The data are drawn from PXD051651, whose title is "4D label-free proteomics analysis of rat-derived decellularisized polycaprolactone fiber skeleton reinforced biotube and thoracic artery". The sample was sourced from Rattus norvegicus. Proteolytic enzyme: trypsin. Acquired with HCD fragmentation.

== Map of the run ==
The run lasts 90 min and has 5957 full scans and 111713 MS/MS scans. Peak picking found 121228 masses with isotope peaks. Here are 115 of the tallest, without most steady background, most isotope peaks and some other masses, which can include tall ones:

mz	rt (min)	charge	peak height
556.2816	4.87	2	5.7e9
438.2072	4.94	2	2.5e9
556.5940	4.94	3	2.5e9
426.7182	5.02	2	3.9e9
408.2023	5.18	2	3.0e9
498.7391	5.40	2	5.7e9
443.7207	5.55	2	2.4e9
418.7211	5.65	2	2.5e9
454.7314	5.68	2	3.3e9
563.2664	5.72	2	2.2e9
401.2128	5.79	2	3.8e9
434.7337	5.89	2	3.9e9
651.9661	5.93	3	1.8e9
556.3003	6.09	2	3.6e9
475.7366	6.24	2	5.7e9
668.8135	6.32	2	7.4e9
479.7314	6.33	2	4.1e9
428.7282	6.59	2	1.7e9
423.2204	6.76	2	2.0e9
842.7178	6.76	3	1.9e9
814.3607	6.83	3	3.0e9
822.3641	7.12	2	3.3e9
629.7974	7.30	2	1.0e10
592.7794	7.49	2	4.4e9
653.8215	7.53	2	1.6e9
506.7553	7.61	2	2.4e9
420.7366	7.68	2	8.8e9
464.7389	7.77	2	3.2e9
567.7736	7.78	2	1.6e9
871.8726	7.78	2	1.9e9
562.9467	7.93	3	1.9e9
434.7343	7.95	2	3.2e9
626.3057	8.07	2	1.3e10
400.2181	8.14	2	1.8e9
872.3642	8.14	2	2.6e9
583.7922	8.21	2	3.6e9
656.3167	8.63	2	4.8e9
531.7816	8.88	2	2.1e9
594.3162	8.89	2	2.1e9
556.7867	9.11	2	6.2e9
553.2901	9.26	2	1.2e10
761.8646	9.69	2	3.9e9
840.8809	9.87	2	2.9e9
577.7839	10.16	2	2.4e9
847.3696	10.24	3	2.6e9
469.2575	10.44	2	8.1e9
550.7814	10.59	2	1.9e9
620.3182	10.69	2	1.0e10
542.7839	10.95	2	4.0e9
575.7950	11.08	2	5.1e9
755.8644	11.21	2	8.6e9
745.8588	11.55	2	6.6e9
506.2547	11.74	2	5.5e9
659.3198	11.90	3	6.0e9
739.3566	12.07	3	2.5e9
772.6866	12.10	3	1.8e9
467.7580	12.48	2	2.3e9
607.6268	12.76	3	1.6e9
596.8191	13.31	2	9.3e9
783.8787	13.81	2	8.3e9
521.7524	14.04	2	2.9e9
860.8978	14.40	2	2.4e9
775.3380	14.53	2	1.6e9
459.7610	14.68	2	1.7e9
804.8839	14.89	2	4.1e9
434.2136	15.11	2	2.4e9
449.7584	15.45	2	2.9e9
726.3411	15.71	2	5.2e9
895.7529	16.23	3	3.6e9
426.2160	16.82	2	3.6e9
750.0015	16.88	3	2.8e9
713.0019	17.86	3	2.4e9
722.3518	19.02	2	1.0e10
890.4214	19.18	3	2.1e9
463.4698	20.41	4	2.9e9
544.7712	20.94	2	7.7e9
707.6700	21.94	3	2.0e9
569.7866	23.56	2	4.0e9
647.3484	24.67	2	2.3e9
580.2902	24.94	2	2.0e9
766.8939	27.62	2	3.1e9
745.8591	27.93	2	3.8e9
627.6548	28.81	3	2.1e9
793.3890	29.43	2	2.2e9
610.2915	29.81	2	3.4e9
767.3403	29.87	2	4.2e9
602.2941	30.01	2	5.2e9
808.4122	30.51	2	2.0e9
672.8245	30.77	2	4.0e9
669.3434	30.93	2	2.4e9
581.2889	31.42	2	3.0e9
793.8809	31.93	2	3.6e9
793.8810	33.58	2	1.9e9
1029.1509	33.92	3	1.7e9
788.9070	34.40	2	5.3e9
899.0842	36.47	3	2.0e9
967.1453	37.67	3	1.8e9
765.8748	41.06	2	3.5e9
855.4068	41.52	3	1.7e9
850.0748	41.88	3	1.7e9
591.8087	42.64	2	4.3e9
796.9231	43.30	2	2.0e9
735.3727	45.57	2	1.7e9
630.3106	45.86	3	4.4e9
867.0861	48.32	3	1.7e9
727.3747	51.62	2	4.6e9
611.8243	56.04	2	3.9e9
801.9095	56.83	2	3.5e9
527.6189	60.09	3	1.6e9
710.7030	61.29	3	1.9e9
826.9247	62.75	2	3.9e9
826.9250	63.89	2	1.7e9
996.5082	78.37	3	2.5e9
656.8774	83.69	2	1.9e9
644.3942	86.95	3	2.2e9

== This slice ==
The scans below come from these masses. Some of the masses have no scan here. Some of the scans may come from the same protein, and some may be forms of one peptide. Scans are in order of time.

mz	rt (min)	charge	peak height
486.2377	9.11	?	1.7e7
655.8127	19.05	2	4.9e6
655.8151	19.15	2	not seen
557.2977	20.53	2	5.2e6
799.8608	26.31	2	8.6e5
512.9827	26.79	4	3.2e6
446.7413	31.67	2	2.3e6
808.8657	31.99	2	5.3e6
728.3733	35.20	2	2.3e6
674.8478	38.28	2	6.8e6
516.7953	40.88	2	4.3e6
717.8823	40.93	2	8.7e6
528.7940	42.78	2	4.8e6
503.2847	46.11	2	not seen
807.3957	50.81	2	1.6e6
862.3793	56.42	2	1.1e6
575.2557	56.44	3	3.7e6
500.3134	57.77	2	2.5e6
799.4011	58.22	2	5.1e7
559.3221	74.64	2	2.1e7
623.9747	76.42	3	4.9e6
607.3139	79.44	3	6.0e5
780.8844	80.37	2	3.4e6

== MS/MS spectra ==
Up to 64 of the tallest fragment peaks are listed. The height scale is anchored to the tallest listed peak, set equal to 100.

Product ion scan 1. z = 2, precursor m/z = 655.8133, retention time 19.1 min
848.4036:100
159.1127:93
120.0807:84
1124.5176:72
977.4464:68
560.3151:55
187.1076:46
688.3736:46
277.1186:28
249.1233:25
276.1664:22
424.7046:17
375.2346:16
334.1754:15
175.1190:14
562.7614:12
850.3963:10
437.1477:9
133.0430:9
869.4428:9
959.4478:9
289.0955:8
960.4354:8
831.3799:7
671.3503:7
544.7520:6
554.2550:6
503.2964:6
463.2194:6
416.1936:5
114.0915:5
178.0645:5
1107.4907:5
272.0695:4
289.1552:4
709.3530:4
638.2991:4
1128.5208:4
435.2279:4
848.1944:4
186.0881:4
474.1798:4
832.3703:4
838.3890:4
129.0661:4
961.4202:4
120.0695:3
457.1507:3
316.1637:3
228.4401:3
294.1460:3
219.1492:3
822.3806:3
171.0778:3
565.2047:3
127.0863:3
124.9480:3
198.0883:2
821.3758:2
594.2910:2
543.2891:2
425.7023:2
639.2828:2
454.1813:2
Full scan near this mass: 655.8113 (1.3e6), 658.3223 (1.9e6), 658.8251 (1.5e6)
Interpretation: SVFEC[Carbamidomethyl]QGQVTR [near certain]
Assigned peaks:
  120.0807 immonium F
  133.0430 immonium C(cam)
  159.1127 a2
  175.1190 y1
  186.0881 internal QG
  187.1076 b2
  249.1233 internal FE-CO
  276.1664 y2
  277.1186 internal FE
  289.0955 internal C[Carbamidomethyl]Q
  316.1637 b3-H2O
  334.1754 b3
  375.2346 y3
  416.1936 y7-NH3++
  424.7046 y7++
  437.1477 internal FEC[Carbamidomethyl]
  463.2194 b4
  474.1798 internal C[Carbamidomethyl]QGQ
  503.2964 y4
  543.2891 y5-NH3
  560.3151 y5
  562.7614 y9++
  565.2047 internal FEC[Carbamidomethyl]Q
  671.3503 y6-NH3
  688.3736 y6
  831.3799 y7-NH3
  848.4036 y7
  977.4464 y8
  1107.4907 y9-NH3
  1124.5176 y9

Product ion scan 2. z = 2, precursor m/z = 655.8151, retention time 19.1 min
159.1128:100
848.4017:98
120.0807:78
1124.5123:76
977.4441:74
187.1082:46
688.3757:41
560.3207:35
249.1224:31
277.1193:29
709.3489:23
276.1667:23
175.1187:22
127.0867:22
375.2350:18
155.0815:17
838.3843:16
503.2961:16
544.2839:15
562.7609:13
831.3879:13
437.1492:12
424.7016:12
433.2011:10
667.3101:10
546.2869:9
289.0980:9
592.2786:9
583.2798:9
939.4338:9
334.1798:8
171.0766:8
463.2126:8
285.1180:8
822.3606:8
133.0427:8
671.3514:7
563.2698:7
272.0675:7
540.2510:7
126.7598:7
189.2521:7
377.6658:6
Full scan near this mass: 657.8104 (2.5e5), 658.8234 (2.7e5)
Same precursor as scan 1 and at about the same time. The peaks in common include scan 1's y4, y5, y6, y7, y7++, y8, y9 and y9++.
Interpretation: SVFEC[Carbamidomethyl]QGQVTR [very likely]
Assigned peaks:
  120.0807 immonium F
  133.0427 immonium C(cam)
  159.1128 a2
  175.1187 y1
  187.1082 b2
  249.1224 internal FE-CO
  276.1667 y2
  277.1193 internal FE
  289.0980 internal C[Carbamidomethyl]Q
  334.1798 b3
  375.2350 y3
  424.7016 y7++
  437.1492 internal FEC[Carbamidomethyl]
  463.2126 b4
  503.2961 y4
  560.3207 y5
  562.7609 y9++
  671.3514 y6-NH3
  688.3757 y6
  831.3879 y7-NH3
  848.4017 y7
  977.4441 y8
  1124.5123 y9

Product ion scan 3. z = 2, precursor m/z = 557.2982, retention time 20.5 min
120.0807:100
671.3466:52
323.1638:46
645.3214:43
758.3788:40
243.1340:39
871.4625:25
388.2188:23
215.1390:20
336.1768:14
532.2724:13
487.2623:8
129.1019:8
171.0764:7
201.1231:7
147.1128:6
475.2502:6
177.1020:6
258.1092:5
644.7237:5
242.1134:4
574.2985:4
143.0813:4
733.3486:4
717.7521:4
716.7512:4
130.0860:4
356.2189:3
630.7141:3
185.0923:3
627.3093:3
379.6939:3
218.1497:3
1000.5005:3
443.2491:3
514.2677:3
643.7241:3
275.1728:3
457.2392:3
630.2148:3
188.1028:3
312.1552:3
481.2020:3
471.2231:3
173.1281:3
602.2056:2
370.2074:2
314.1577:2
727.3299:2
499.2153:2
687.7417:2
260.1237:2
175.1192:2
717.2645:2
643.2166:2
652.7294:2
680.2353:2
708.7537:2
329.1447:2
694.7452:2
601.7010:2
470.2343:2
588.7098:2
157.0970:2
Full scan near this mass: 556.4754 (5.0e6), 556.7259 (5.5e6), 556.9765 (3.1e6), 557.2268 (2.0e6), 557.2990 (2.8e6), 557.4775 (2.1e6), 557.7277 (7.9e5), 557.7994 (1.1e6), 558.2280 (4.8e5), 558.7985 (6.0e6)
Interpretation: LEISPSPSQR [near certain]
Assigned peaks:
  175.1192 y1
  215.1390 a2
  243.1340 b2
  336.1768 y6++
  356.2189 b3
  379.6939 y7++
  443.2491 b4
  470.2343 y4-NH3
  487.2623 y4
  574.2985 y5
  671.3466 y6
  758.3788 y7
  871.4625 y8
  1000.5005 y9

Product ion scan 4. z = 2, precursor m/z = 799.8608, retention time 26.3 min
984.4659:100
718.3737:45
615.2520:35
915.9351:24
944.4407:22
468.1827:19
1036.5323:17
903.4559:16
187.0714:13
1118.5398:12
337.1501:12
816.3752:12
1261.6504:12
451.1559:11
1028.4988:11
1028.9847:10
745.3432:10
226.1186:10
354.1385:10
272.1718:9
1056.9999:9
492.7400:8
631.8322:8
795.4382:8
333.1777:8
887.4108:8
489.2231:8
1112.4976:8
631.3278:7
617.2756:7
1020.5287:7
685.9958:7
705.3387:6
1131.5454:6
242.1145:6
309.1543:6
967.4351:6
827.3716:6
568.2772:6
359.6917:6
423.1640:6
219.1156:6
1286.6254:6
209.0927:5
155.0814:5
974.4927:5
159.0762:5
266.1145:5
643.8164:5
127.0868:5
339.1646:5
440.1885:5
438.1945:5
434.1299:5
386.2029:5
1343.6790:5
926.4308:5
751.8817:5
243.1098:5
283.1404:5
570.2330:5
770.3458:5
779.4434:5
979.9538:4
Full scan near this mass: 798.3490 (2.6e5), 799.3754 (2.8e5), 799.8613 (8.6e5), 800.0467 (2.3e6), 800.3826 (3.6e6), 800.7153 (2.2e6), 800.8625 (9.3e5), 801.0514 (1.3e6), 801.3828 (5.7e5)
Interpretation: [Gln->pyro-Glu]-QNQNFPAAQQGC[Carbamidomethyl]PR [near certain]
Assigned peaks:
  272.1718 y2
  354.1385 b3
  440.1885 a4
  451.1559 b4-NH3
  468.1827 b4
  489.2231 y4
  492.7400 y9++
  615.2520 b5
  617.2756 y5
  745.3432 y6
  816.3752 y7
  887.4108 y8
  967.4351 y9-NH3
  984.4659 y9
  1131.5454 y10

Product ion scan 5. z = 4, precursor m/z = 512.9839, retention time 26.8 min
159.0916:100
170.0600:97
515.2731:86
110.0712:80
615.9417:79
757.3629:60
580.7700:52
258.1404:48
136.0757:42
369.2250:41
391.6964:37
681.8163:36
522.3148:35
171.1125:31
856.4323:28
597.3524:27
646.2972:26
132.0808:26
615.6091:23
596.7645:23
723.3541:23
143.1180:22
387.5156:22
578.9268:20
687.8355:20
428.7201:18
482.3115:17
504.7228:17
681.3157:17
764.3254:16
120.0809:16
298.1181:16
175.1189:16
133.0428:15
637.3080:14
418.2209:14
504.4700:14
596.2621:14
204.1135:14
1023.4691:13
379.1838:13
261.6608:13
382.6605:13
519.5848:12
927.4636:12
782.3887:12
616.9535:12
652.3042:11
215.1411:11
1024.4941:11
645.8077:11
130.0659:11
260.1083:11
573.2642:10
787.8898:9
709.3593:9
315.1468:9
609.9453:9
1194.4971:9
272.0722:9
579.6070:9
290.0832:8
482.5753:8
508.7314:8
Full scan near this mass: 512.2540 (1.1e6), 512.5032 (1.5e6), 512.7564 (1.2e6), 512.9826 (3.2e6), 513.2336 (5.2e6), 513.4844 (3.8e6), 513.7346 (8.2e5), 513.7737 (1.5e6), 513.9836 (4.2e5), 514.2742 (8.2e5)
Interpretation: WQC[Carbamidomethyl]EATLHGEQGHPWGR [near certain]
Assigned peaks:
  110.0712 immonium H
  133.0428 immonium C(cam)
  159.0916 immonium W
  175.1189 y1
  258.1404 y4++
  298.1181 b2-NH3
  315.1468 b2
  387.5156 y10+++
  418.2209 y3
  482.5753 y13+++
  504.7228 b8-H2O++
  508.7314 precursor-NH3++++
  515.2731 y4
  578.9268 y15+++
  580.7700 y10++
  637.3080 y11++
  687.8355 y12++
  709.3593 y6
  723.3541 y13++
  787.8898 y14++
  1023.4691 y9
  1194.4971 b10-H2O

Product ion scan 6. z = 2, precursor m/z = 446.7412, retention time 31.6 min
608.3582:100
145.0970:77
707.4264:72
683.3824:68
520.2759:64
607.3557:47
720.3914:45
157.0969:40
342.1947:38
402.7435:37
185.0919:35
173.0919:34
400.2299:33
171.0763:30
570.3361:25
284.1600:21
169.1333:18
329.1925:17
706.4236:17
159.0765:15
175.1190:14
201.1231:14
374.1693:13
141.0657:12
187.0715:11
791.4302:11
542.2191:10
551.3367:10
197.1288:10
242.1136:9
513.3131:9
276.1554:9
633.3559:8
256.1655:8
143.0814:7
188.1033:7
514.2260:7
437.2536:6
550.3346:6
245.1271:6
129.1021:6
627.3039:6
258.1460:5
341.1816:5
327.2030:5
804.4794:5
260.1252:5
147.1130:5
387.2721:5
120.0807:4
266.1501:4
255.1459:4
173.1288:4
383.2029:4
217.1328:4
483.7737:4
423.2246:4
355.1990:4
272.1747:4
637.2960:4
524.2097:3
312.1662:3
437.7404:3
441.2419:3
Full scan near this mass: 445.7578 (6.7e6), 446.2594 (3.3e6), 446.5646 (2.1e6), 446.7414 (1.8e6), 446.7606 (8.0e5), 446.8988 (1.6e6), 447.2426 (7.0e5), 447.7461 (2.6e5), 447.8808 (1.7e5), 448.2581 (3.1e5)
Interpretation: TASLPFEK [near certain]
Assigned peaks:
  120.0807 immonium F
  129.1021 y1-H2O
  145.0970 a2
  147.1130 y1
  173.0919 b2
  242.1136 b3-H2O
  258.1460 y2-H2O
  260.1252 b3
  276.1554 y2
  355.1990 b4-H2O
  374.1693 internal PFE
  423.2246 y3
  437.7404 precursor-H2O++
  520.2759 y4
  633.3559 y5
  720.3914 y6
  791.4302 y7

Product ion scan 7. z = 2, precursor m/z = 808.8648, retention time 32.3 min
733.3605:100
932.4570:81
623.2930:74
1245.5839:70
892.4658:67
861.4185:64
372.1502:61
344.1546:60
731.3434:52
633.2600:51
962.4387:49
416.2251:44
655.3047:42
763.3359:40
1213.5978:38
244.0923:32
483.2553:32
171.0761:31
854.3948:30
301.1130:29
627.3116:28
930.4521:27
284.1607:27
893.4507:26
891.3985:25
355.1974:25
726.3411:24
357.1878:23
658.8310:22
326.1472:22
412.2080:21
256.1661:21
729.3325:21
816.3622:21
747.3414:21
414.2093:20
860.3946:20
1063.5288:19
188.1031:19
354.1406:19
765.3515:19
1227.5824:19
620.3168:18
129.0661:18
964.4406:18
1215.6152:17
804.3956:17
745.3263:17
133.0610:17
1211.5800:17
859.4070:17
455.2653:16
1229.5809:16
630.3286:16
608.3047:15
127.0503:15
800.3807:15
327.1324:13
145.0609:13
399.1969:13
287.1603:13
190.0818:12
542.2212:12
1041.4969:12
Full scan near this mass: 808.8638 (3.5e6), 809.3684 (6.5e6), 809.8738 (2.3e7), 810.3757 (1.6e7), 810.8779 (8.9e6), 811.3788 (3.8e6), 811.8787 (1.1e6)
Interpretation: no reliable match

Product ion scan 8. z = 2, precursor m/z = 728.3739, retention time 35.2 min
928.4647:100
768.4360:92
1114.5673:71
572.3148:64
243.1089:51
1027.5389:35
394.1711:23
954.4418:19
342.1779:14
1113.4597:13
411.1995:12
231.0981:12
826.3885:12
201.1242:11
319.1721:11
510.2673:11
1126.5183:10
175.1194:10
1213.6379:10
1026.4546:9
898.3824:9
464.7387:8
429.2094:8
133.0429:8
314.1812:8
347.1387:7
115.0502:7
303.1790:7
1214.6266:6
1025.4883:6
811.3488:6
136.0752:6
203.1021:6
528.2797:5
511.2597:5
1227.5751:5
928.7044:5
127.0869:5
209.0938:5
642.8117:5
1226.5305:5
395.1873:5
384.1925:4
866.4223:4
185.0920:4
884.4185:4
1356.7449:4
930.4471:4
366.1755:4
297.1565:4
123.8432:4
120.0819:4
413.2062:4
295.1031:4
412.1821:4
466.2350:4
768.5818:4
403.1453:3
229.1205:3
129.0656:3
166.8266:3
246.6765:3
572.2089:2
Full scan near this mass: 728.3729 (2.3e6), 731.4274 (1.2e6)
Interpretation: GGQVSVC[Carbamidomethyl]PVPGVGSR [near certain]
Assigned peaks:
  115.0502 b2
  133.0429 immonium C(cam)
  175.1194 y1
  243.1089 b3
  314.1812 a4
  319.1721 y3
  342.1779 b4
  347.1387 internal SVC[Carbamidomethyl]
  411.1995 b5-H2O
  412.1821 b5-NH3
  429.2094 b5
  464.7387 y9++
  510.2673 b6-H2O
  528.2797 b6
  572.3148 y6
  768.4360 y8
  866.4223 b9-H2O
  928.4647 y9
  1027.5389 y10
  1114.5673 y11
  1213.6379 y12

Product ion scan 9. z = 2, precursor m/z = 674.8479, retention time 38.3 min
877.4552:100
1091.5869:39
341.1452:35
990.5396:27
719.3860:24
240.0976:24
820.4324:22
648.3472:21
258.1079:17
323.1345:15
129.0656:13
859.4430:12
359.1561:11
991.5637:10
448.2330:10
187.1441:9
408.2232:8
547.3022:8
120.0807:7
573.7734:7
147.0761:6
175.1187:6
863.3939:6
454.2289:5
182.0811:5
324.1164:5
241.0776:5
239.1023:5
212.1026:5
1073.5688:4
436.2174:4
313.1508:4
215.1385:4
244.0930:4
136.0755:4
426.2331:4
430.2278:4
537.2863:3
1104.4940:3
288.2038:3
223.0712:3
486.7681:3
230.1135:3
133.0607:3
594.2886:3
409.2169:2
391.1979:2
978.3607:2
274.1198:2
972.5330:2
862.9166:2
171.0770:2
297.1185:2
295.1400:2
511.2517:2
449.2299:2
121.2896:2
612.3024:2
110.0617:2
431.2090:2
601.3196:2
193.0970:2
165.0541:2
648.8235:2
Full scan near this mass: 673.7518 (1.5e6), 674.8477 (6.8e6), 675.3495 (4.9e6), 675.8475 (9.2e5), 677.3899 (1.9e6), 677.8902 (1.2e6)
Interpretation: EQTLGTATVC[Carbamidomethyl]LR [near certain]
Assigned peaks:
  175.1187 y1
  187.1441 internal TL-CO
  215.1385 internal TL
  230.1135 a2
  240.0976 b2-H2O
  258.1079 b2
  274.1198 internal C[Carbamidomethyl]L
  288.2038 y2
  341.1452 b3-H2O
  359.1561 b3
  430.2278 y8-H2O++
  431.2090 y3-NH3
  448.2330 y3
  454.2289 b4-H2O
  486.7681 y9-H2O++
  511.2517 b5-H2O
  537.2863 y10-H2O++
  547.3022 y4
  601.3196 y11-H2O++
  612.3024 b6-H2O
  648.3472 y5
  719.3860 y6
  820.4324 y7
  859.4430 y8-H2O
  877.4552 y8
  972.5330 y9-H2O
  990.5396 y9
  1073.5688 y10-H2O
  1091.5869 y10

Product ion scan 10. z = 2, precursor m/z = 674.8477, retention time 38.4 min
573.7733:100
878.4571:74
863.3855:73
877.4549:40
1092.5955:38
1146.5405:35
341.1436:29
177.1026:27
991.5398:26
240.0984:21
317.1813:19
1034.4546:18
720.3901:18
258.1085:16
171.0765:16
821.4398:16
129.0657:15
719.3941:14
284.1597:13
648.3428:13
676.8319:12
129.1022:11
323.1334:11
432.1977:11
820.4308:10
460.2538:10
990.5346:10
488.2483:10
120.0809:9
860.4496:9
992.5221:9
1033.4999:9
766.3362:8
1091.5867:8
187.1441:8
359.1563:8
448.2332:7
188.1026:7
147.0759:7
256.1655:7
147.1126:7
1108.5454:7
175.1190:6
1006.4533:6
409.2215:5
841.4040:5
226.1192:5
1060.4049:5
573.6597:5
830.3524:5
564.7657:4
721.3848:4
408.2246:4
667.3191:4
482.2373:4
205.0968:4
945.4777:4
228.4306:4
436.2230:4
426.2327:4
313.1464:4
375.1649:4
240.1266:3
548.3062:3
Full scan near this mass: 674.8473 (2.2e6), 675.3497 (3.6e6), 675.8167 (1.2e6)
Same precursor as scan 9 and at about the same time. Recurring here: scan 9's b3, y1, y3, y5, y7, y8, y9 and y10.
Interpretation: EQTLGTATVC[Carbamidomethyl]LR [near certain]
Assigned peaks:
  175.1190 y1
  240.0984 b2-H2O
  258.1085 b2
  341.1436 b3-H2O
  359.1563 b3
  448.2332 y3
  648.3428 y5
  820.4308 y7
  877.4549 y8
  990.5346 y9
  1091.5867 y10

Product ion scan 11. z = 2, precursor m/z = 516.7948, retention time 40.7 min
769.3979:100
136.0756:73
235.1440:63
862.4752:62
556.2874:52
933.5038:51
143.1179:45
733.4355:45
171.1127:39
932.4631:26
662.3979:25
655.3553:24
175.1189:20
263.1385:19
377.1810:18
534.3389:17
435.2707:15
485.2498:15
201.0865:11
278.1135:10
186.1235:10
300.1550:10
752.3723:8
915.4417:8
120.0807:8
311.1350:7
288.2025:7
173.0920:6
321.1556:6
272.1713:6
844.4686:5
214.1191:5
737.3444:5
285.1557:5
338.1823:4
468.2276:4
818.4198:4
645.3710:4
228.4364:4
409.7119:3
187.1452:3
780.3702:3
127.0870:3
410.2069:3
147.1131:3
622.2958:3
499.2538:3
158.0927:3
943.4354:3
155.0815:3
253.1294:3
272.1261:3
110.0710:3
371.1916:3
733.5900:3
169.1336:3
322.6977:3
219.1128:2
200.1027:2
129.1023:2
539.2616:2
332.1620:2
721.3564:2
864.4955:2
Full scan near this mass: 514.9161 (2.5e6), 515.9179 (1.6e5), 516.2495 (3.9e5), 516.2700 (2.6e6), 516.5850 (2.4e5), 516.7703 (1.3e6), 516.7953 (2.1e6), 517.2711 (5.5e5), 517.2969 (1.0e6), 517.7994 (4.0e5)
Interpretation: VAEAQVFLR [near certain]
Assigned peaks:
  120.0807 immonium F
  143.1179 a2
  158.0927 y1-NH3
  171.1127 b2
  175.1189 y1
  272.1261 internal AEA
  288.2025 y2
  300.1550 b3
  371.1916 b4
  435.2707 y3
  499.2538 b5
  534.3389 y4
  645.3710 y5-NH3
  662.3979 y5
  733.4355 y6
  844.4686 y7-H2O
  862.4752 y7
Probably co-isolated: VYNVAFYR (2+), giving b2 263.1385, y2 338.1823, b3 377.1810, y3 485.2498, y4 556.2874, y5 655.3553, y6 769.3979, y7 932.4631

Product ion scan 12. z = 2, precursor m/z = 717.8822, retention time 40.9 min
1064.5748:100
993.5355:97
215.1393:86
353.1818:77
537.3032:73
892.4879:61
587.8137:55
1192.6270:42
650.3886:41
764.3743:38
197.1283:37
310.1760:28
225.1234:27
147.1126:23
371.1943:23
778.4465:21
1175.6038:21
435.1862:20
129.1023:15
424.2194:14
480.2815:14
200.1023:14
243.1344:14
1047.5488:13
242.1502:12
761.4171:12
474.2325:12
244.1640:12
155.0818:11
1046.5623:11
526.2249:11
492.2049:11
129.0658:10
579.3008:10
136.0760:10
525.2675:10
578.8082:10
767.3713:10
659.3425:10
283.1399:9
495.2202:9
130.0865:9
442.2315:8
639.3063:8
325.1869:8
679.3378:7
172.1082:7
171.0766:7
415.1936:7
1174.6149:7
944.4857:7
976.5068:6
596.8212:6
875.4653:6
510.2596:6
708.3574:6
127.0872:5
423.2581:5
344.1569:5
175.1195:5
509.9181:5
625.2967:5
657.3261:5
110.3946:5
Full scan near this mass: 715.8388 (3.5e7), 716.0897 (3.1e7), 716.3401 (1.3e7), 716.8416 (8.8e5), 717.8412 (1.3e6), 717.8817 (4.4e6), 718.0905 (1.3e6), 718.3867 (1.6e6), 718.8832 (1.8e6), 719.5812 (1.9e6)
Interpretation: EIQATNQIGGLYK [near certain]
Assigned peaks:
  129.1023 y1-H2O
  130.0865 y1-NH3
  136.0760 immonium Y
  147.1126 y1
  172.1082 internal QA-CO
  200.1023 internal QA
  215.1393 a2
  225.1234 b2-H2O
  242.1502 internal IQ
  243.1344 b2
  310.1760 y2
  344.1569 internal TNQ
  353.1818 b3-H2O
  371.1943 b3
  415.1936 internal QATN
  423.2581 y3
  424.2194 b4-H2O
  442.2315 b4
  480.2815 y4
  525.2675 b5-H2O
  537.3032 y5
  587.8137 y11-H2O++
  596.8212 y11++
  639.3063 b6-H2O
  650.3886 y6
  657.3261 b6
  761.4171 y7-NH3
  767.3713 b7-H2O
  778.4465 y7
  875.4653 y8-NH3
  892.4879 y8
  976.5068 y9-NH3
  993.5355 y9
  1046.5623 y10-H2O
  1047.5488 y10-NH3
  1064.5748 y10
  1174.6149 y11-H2O
  1175.6038 y11-NH3
  1192.6270 y11

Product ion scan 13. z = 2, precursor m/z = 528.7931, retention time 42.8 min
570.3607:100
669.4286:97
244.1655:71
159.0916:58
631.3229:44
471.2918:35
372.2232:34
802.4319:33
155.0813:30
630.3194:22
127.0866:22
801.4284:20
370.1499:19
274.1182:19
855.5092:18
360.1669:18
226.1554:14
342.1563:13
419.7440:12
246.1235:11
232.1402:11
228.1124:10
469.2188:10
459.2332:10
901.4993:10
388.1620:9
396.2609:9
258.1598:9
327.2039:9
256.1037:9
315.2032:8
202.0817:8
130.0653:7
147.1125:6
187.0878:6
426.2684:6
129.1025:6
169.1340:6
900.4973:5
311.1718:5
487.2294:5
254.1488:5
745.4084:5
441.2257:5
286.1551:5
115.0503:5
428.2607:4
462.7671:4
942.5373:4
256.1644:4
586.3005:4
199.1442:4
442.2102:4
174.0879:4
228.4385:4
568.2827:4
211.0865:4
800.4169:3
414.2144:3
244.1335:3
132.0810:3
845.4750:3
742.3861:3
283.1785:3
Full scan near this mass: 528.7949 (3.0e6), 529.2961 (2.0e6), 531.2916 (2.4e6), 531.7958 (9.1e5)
Interpretation: GGSWVVVGAPK [near certain]
Assigned peaks:
  115.0503 b2
  129.1025 y1-H2O
  147.1125 y1
  159.0916 immonium W
  174.0879 a3
  199.1442 internal VV
  202.0817 b3
  226.1554 y2-H2O
  244.1655 y2
  246.1235 internal SW-CO
  256.1644 internal VVG
  258.1598 internal WV-CO
  274.1182 internal SW
  286.1551 internal WV
  315.2032 y3
  327.2039 internal VVGA
  360.1669 a4
  370.1499 b4-H2O
  372.2232 y4
  388.1620 b4
  419.7440 y8-NH3++
  428.2607 y8++
  459.2332 a5
  462.7671 y9-H2O++
  469.2188 b5-H2O
  471.2918 y5
  487.2294 b5
  568.2827 b6-H2O
  570.3607 y6
  586.3005 b6
  669.4286 y7
  742.3861 b8
  855.5092 y8
  942.5373 y9

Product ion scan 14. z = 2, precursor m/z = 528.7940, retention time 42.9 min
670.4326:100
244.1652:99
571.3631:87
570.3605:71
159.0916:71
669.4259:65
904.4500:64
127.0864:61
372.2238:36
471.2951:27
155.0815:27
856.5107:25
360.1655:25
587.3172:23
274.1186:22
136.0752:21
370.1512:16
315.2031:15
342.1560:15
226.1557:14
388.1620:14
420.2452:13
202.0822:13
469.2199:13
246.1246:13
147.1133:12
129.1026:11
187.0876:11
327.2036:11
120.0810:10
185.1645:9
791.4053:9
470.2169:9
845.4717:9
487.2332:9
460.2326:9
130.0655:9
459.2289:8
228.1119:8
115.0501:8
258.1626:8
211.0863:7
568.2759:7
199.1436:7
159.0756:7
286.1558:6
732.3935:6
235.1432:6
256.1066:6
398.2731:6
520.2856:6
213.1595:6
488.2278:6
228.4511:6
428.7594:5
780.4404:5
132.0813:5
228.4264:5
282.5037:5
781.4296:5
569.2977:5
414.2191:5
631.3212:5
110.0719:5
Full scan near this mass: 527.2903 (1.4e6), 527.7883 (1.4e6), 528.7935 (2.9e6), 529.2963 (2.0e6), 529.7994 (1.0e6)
The same precursor as scan 13 and at about the same time. Shared peaks include scan 13's b5, y1, y2, y3, y4, y5, y6 and y7.
Interpretation: GGSWVVVGAPK [near certain]
Assigned peaks:
  115.0501 b2
  129.1026 y1-H2O
  147.1133 y1
  159.0916 immonium W
  202.0822 b3
  226.1557 y2-H2O
  244.1652 y2
  315.2031 y3
  327.2036 internal VVGA
  360.1655 a4
  370.1512 b4-H2O
  372.2238 y4
  388.1620 b4
  469.2199 b5-H2O
  471.2951 y5
  487.2332 b5
  520.2856 precursor-NH3++
  570.3605 y6
  669.4259 y7

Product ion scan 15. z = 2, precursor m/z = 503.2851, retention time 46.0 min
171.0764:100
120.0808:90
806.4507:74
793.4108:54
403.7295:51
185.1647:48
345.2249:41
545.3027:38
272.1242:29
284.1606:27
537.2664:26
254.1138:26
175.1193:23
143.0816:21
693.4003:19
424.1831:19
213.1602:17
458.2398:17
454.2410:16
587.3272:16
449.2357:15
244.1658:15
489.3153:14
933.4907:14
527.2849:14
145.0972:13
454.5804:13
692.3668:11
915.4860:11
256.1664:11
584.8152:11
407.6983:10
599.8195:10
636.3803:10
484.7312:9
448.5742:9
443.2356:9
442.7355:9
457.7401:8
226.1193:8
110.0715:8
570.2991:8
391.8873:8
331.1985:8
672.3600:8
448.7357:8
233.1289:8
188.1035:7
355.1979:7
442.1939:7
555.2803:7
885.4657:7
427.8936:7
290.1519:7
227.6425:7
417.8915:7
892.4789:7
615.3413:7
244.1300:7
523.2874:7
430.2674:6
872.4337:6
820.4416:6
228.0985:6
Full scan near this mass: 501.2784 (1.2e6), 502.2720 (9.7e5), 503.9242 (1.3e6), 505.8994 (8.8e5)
Interpretation: LVTFDVSPK [very likely]
Assigned peaks:
  120.0808 immonium F
  185.1647 a2
  213.1602 b2
  244.1658 y2
  284.1606 internal VSP
  331.1985 y3
  430.2674 y4
  527.2849 y5-H2O
  692.3668 y6
  793.4108 y7
  892.4789 y8

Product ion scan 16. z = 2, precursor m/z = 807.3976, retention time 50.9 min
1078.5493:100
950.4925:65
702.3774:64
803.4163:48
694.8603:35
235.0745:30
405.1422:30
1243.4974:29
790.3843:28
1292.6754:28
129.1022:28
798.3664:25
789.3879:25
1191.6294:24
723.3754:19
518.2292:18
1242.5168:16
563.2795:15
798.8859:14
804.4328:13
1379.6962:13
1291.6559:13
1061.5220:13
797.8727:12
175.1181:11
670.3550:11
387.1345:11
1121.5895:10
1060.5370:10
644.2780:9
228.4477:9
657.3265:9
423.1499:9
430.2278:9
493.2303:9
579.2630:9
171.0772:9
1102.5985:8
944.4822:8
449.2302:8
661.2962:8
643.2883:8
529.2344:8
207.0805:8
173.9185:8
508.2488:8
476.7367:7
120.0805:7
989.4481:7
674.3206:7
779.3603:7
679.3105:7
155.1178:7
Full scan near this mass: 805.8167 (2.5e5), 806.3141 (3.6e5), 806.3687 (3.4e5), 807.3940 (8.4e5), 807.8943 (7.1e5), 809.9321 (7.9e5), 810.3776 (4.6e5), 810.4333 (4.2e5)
Interpretation: M[Oxidation]SSTIQFTPTEISR [near certain]
Assigned peaks:
  120.0805 immonium F
  171.0772 b2-CH4SO
  175.1181 y1
  207.0805 a2
  235.0745 b2
  405.1422 b4-H2O
  423.1499 b4
  430.2278 internal STIQ
  518.2292 b5-H2O
  702.3774 y6
  798.8859 precursor-NH3++
  803.4163 y7
  950.4925 y8
  1060.5370 y9-H2O
  1061.5220 y9-NH3
  1078.5493 y9
  1191.6294 y10
  1292.6754 y11
  1379.6962 y12

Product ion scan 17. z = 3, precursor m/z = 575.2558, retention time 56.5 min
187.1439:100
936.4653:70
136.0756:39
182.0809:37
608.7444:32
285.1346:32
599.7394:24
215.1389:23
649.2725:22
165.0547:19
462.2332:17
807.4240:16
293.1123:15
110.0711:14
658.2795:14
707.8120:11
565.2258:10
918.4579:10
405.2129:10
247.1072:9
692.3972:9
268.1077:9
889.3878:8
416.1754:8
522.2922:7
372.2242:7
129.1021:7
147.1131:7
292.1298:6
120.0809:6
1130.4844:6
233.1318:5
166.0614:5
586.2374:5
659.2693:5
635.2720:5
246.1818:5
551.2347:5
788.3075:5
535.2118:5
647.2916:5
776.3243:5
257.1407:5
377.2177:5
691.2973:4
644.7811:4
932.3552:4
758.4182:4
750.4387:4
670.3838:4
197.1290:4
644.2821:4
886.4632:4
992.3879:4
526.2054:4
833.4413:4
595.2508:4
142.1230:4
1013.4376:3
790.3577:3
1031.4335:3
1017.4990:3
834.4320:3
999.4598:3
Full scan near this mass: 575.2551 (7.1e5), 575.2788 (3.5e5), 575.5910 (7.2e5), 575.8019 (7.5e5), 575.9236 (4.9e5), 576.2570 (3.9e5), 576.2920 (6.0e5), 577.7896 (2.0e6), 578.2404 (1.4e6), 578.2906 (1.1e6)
Interpretation: FHMDGAEFGHSVVQY [near certain]
Assigned peaks:
  110.0711 immonium H
  120.0809 immonium F
  136.0756 immonium Y
  182.0809 y1
  257.1407 a2
  285.1346 b2
  292.1298 y2-H2O
  293.1123 y2-NH3
  416.1754 b3
  565.2258 b10++
  599.7394 b11-H2O++
  608.7444 b11++
  649.2725 b12-H2O++
  658.2795 b12++
  659.2693 b6
  707.8120 b13++
  788.3075 b7
  918.4579 y8-H2O
  936.4653 y8
  992.3879 b9

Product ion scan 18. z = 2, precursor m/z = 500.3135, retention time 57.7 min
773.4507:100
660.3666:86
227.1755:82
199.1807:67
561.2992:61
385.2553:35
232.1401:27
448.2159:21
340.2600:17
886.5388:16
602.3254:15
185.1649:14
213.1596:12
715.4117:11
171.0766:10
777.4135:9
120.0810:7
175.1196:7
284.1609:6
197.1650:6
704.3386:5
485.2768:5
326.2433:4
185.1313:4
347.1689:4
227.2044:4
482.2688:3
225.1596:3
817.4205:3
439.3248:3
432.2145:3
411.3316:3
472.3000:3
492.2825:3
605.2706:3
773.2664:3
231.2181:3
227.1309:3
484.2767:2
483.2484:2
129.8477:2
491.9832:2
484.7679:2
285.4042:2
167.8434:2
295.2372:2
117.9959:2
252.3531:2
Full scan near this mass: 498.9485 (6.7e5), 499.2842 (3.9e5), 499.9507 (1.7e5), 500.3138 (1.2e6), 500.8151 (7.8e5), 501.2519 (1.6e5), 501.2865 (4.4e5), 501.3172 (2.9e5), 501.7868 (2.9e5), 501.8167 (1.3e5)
Interpretation: ILIVITDGR [near certain]
Assigned peaks:
  175.1196 y1
  185.1649 internal IV-CO
  199.1807 a2
  213.1596 internal IV
  227.1755 b2
  232.1401 y2
  326.2433 internal LIV
  340.2600 b3
  347.1689 y3
  411.3316 a4
  439.3248 b4
  448.2159 y4
  561.2992 y5
  660.3666 y6
  773.4507 y7
  886.5388 y8

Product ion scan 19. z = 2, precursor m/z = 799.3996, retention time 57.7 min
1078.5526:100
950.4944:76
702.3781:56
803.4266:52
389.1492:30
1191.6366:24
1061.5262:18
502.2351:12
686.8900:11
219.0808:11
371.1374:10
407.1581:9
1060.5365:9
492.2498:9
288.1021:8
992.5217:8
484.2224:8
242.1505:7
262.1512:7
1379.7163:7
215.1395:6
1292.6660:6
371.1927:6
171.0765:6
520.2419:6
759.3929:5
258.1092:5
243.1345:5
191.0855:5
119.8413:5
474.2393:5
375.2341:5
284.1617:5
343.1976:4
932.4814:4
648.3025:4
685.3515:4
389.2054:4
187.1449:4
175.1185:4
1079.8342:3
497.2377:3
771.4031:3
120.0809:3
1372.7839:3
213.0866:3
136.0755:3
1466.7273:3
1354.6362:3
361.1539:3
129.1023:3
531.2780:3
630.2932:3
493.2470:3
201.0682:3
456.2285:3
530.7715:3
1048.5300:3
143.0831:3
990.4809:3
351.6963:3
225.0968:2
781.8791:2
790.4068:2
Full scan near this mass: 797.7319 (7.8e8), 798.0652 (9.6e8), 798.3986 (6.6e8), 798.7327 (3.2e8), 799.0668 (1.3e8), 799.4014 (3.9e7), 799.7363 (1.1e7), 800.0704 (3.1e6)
Against scan 16, this peptide measures about 16.00 Da lighter. Shared peaks include scan 16's y1, y6, y7, y8, y9, y10 and y12. Shifted by that mass: scan 16's b2 to 219.0808, b4 to 407.1581.
Interpretation: MSSTIQFTPTEISR [near certain]
Assigned peaks:
  120.0809 immonium F
  175.1185 y1
  187.1449 internal TI-CO
  191.0855 a2
  201.0682 b2-H2O
  215.1395 internal TI
  219.0808 b2
  242.1505 internal IQ
  243.1345 internal EI
  262.1512 y2
  288.1021 b3-H2O
  343.1976 internal TIQ
  375.2341 y3
  389.1492 b4-H2O
  389.2054 internal SSTI
  407.1581 b4
  492.2498 a5
  502.2351 b5-H2O
  520.2419 b5
  530.7715 y9-H2O++
  531.2780 y9-H2O++ M+1
  630.2932 b6-H2O
  648.3025 b6
  685.3515 y6-NH3
  702.3781 y6
  803.4266 y7
  932.4814 y8-H2O
  950.4944 y8
  1060.5365 y9-H2O
  1061.5262 y9-NH3
  1078.5526 y9
  1191.6366 y10
  1379.7163 y12

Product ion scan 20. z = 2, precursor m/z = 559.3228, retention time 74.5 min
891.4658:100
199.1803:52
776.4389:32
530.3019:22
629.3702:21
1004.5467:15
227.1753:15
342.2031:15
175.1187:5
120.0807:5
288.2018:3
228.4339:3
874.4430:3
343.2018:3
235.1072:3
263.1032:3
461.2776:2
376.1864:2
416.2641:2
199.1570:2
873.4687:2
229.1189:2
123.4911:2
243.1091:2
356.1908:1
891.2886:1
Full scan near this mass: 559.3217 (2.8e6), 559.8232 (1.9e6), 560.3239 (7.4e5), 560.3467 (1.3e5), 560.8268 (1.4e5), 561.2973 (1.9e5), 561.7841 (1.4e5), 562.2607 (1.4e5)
Interpretation: LLDFVNQLR [near certain]
Assigned peaks:
  120.0807 immonium F
  175.1187 y1
  199.1803 a2
  227.1753 b2
  229.1189 internal LD
  235.1072 internal DF-CO
  243.1091 internal NQ
  263.1032 internal DF
  288.2018 y2
  342.2031 b3
  356.1908 internal NQL
  376.1864 internal LDF
  416.2641 y3
  530.3019 y4
  629.3702 y5
  776.4389 y6
  874.4430 y7-NH3
  891.4658 y7
  1004.5467 y8

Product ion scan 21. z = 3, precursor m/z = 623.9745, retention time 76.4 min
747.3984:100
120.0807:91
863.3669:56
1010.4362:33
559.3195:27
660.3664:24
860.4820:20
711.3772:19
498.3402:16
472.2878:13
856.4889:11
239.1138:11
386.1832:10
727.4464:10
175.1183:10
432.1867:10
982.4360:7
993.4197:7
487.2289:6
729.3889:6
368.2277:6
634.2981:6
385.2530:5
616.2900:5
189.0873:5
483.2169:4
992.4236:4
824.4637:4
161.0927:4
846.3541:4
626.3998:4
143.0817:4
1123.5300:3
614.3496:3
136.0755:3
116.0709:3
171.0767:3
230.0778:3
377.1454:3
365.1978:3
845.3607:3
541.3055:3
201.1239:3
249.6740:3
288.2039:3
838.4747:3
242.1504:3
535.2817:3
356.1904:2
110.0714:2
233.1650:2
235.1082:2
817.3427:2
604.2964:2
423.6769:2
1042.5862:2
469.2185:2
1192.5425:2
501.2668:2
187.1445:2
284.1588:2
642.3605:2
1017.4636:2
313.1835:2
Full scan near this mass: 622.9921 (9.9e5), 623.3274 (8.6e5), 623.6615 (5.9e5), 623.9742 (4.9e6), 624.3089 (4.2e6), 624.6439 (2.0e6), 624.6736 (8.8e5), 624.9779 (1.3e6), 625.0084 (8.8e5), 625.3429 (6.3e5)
Interpretation: THFTFNDFISTSSPLR [near certain]
Assigned peaks:
  110.0714 immonium H
  120.0807 immonium F
  175.1183 y1
  201.1239 internal IS
  230.0778 internal ND
  239.1138 b2
  288.2039 y2
  365.1978 y7-H2O++
  368.2277 y3-NH3
  377.1454 internal FND
  385.2530 y3
  386.1832 b3
  423.6769 b7-NH3++
  432.1867 b7++
  469.2185 b4-H2O
  472.2878 y4
  487.2289 b4
  541.3055 y5-H2O
  559.3195 y5
  616.2900 b5-H2O
  634.2981 b5
  642.3605 y6-H2O
  660.3664 y6
  729.3889 y7-H2O
  747.3984 y7
  845.3607 b7-H2O
  860.4820 y8
  863.3669 b7
  982.4360 a8
  992.4236 b8-H2O
  1010.4362 b8
  1123.5300 b9
  1192.5425 b10-H2O
Probably co-isolated: STLQAISESVETQPLLR (3+), giving b2 189.0873, y4 498.3402, b5 501.2668, b6 614.3496, y5 626.3998, y6 727.4464, y7 856.4889, y9 1042.5862

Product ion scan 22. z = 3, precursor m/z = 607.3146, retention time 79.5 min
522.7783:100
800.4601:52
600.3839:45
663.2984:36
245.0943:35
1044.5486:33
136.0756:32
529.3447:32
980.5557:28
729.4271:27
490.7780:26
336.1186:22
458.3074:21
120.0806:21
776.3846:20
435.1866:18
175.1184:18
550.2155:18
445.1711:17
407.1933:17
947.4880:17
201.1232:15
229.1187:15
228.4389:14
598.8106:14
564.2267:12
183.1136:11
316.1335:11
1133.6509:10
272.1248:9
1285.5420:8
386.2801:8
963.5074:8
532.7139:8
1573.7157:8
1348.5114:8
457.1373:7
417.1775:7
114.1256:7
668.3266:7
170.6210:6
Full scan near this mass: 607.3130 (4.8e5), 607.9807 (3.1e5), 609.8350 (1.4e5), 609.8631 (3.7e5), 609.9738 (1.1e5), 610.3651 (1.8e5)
Interpretation: LDYGDVIPM[Oxidation]AEAAGIIR [near certain]
Assigned peaks:
  136.0756 immonium Y
  175.1184 y1
  201.1232 a2
  229.1187 b2
  245.0943 internal PM[Oxidation]
  272.1248 internal GDV
  316.1335 internal PM[Oxidation]A
  336.1186 internal DYG
  435.1866 internal YGDV
  445.1711 internal PM[Oxidation]AE
  458.3074 y4
  490.7780 y10-CH4SO++
  522.7783 y10++
  529.3447 y5
  564.2267 b5
  600.3839 y6
  663.2984 b6
  729.4271 y7
  776.3846 b7
  800.4601 y8
  947.4880 y9
  980.5557 y10-CH4SO
  1044.5486 y10

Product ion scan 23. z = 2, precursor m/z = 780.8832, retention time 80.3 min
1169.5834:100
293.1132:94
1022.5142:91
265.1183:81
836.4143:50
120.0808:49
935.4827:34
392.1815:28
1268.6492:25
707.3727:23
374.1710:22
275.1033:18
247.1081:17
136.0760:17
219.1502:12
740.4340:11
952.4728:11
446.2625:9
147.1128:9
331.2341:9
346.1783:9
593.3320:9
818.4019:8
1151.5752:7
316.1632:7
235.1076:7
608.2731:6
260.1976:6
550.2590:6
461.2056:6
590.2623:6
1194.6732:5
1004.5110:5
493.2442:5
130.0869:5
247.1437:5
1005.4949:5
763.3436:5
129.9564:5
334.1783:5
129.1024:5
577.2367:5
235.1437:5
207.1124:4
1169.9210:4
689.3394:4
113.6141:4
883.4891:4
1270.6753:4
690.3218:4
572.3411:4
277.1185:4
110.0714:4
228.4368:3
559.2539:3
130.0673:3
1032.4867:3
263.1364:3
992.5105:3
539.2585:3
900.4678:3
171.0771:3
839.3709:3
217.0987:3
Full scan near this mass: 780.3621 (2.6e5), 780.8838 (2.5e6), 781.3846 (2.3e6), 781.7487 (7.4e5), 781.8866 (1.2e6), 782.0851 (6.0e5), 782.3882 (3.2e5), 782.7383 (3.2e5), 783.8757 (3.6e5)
Interpretation: EYVFSVENFDALK [near certain]
Assigned peaks:
  120.0808 immonium F
  129.1024 y1-H2O
  130.0869 y1-NH3
  136.0760 immonium Y
  147.1128 y1
  207.1124 internal FS-CO
  217.0987 internal FS-H2O
  219.1502 internal VF-CO
  235.1076 internal FS
  247.1437 internal VF
  260.1976 y2
  265.1183 a2
  275.1033 b2-H2O
  293.1132 b2
  316.1632 internal VFS-H2O
  331.2341 y3
  334.1783 internal VFS
  374.1710 b3-H2O
  392.1815 b3
  446.2625 y4
  593.3320 y5
  608.2731 b5-H2O
  707.3727 y6
  818.4019 y7-H2O
  836.4143 y7
  935.4827 y8
  1004.5110 y9-H2O
  1005.4949 y9-NH3
  1022.5142 y9
  1151.5752 y10-H2O
  1169.5834 y10
  1268.6492 y11

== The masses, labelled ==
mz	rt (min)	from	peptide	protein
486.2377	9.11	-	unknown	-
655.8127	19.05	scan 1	SVFEC[Carbamidomethyl]QGQVTR	Itgax
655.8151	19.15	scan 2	SVFEC[Carbamidomethyl]QGQVTR	Itgax
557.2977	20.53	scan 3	LEISPSPSQR	Itgax
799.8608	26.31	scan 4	[Gln->pyro-Glu]-QNQNFPAAQQGC[Carbamidomethyl]PR	Itgax
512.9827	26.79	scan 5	WQC[Carbamidomethyl]EATLHGEQGHPWGR	Itgax
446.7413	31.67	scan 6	TASLPFEK	Itgax
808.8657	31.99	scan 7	unknown	-
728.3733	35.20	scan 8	GGQVSVC[Carbamidomethyl]PVPGVGSR	Itgax
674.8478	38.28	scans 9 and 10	EQTLGTATVC[Carbamidomethyl]LR	Itgax
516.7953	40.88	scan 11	VAEAQVFLR	Itgax
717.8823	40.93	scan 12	EIQATNQIGGLYK	Itgax
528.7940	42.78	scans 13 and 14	GGSWVVVGAPK	Itgax
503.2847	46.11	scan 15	LVTFDVSPK	Itgax
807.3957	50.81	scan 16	M[Oxidation]SSTIQFTPTEISR	Itgax
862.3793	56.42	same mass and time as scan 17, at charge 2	FHMDGAEFGHSVVQY	Itgax
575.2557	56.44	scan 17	FHMDGAEFGHSVVQY	Itgax
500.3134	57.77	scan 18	ILIVITDGR	Itgax
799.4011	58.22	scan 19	MSSTIQFTPTEISR	Itgax
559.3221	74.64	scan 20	LLDFVNQLR	Itgax
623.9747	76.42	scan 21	THFTFNDFISTSSPLR	Itgax
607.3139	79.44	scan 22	LDYGDVIPM[Oxidation]AEAAGIIR	Itgax
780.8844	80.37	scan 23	EYVFSVENFDALK	Itgax

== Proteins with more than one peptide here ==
- Scans 1, 2, 3, 4, 5, 6, 8, 9, 10, 11, 12, 13, 14, 15, 16, 17, 18, 19, 20, 21, 22 and 23: 18 peptides of Integrin subunit alpha X (Itgax, A0A8I5ZWP3). These scans cover residues 30-68, 134-147, 199-223, 253-261, 267-283, 311-323, 489-520, 562-571, 621-657, 760-767, 830-838 and 888-896 of its 1182 residues.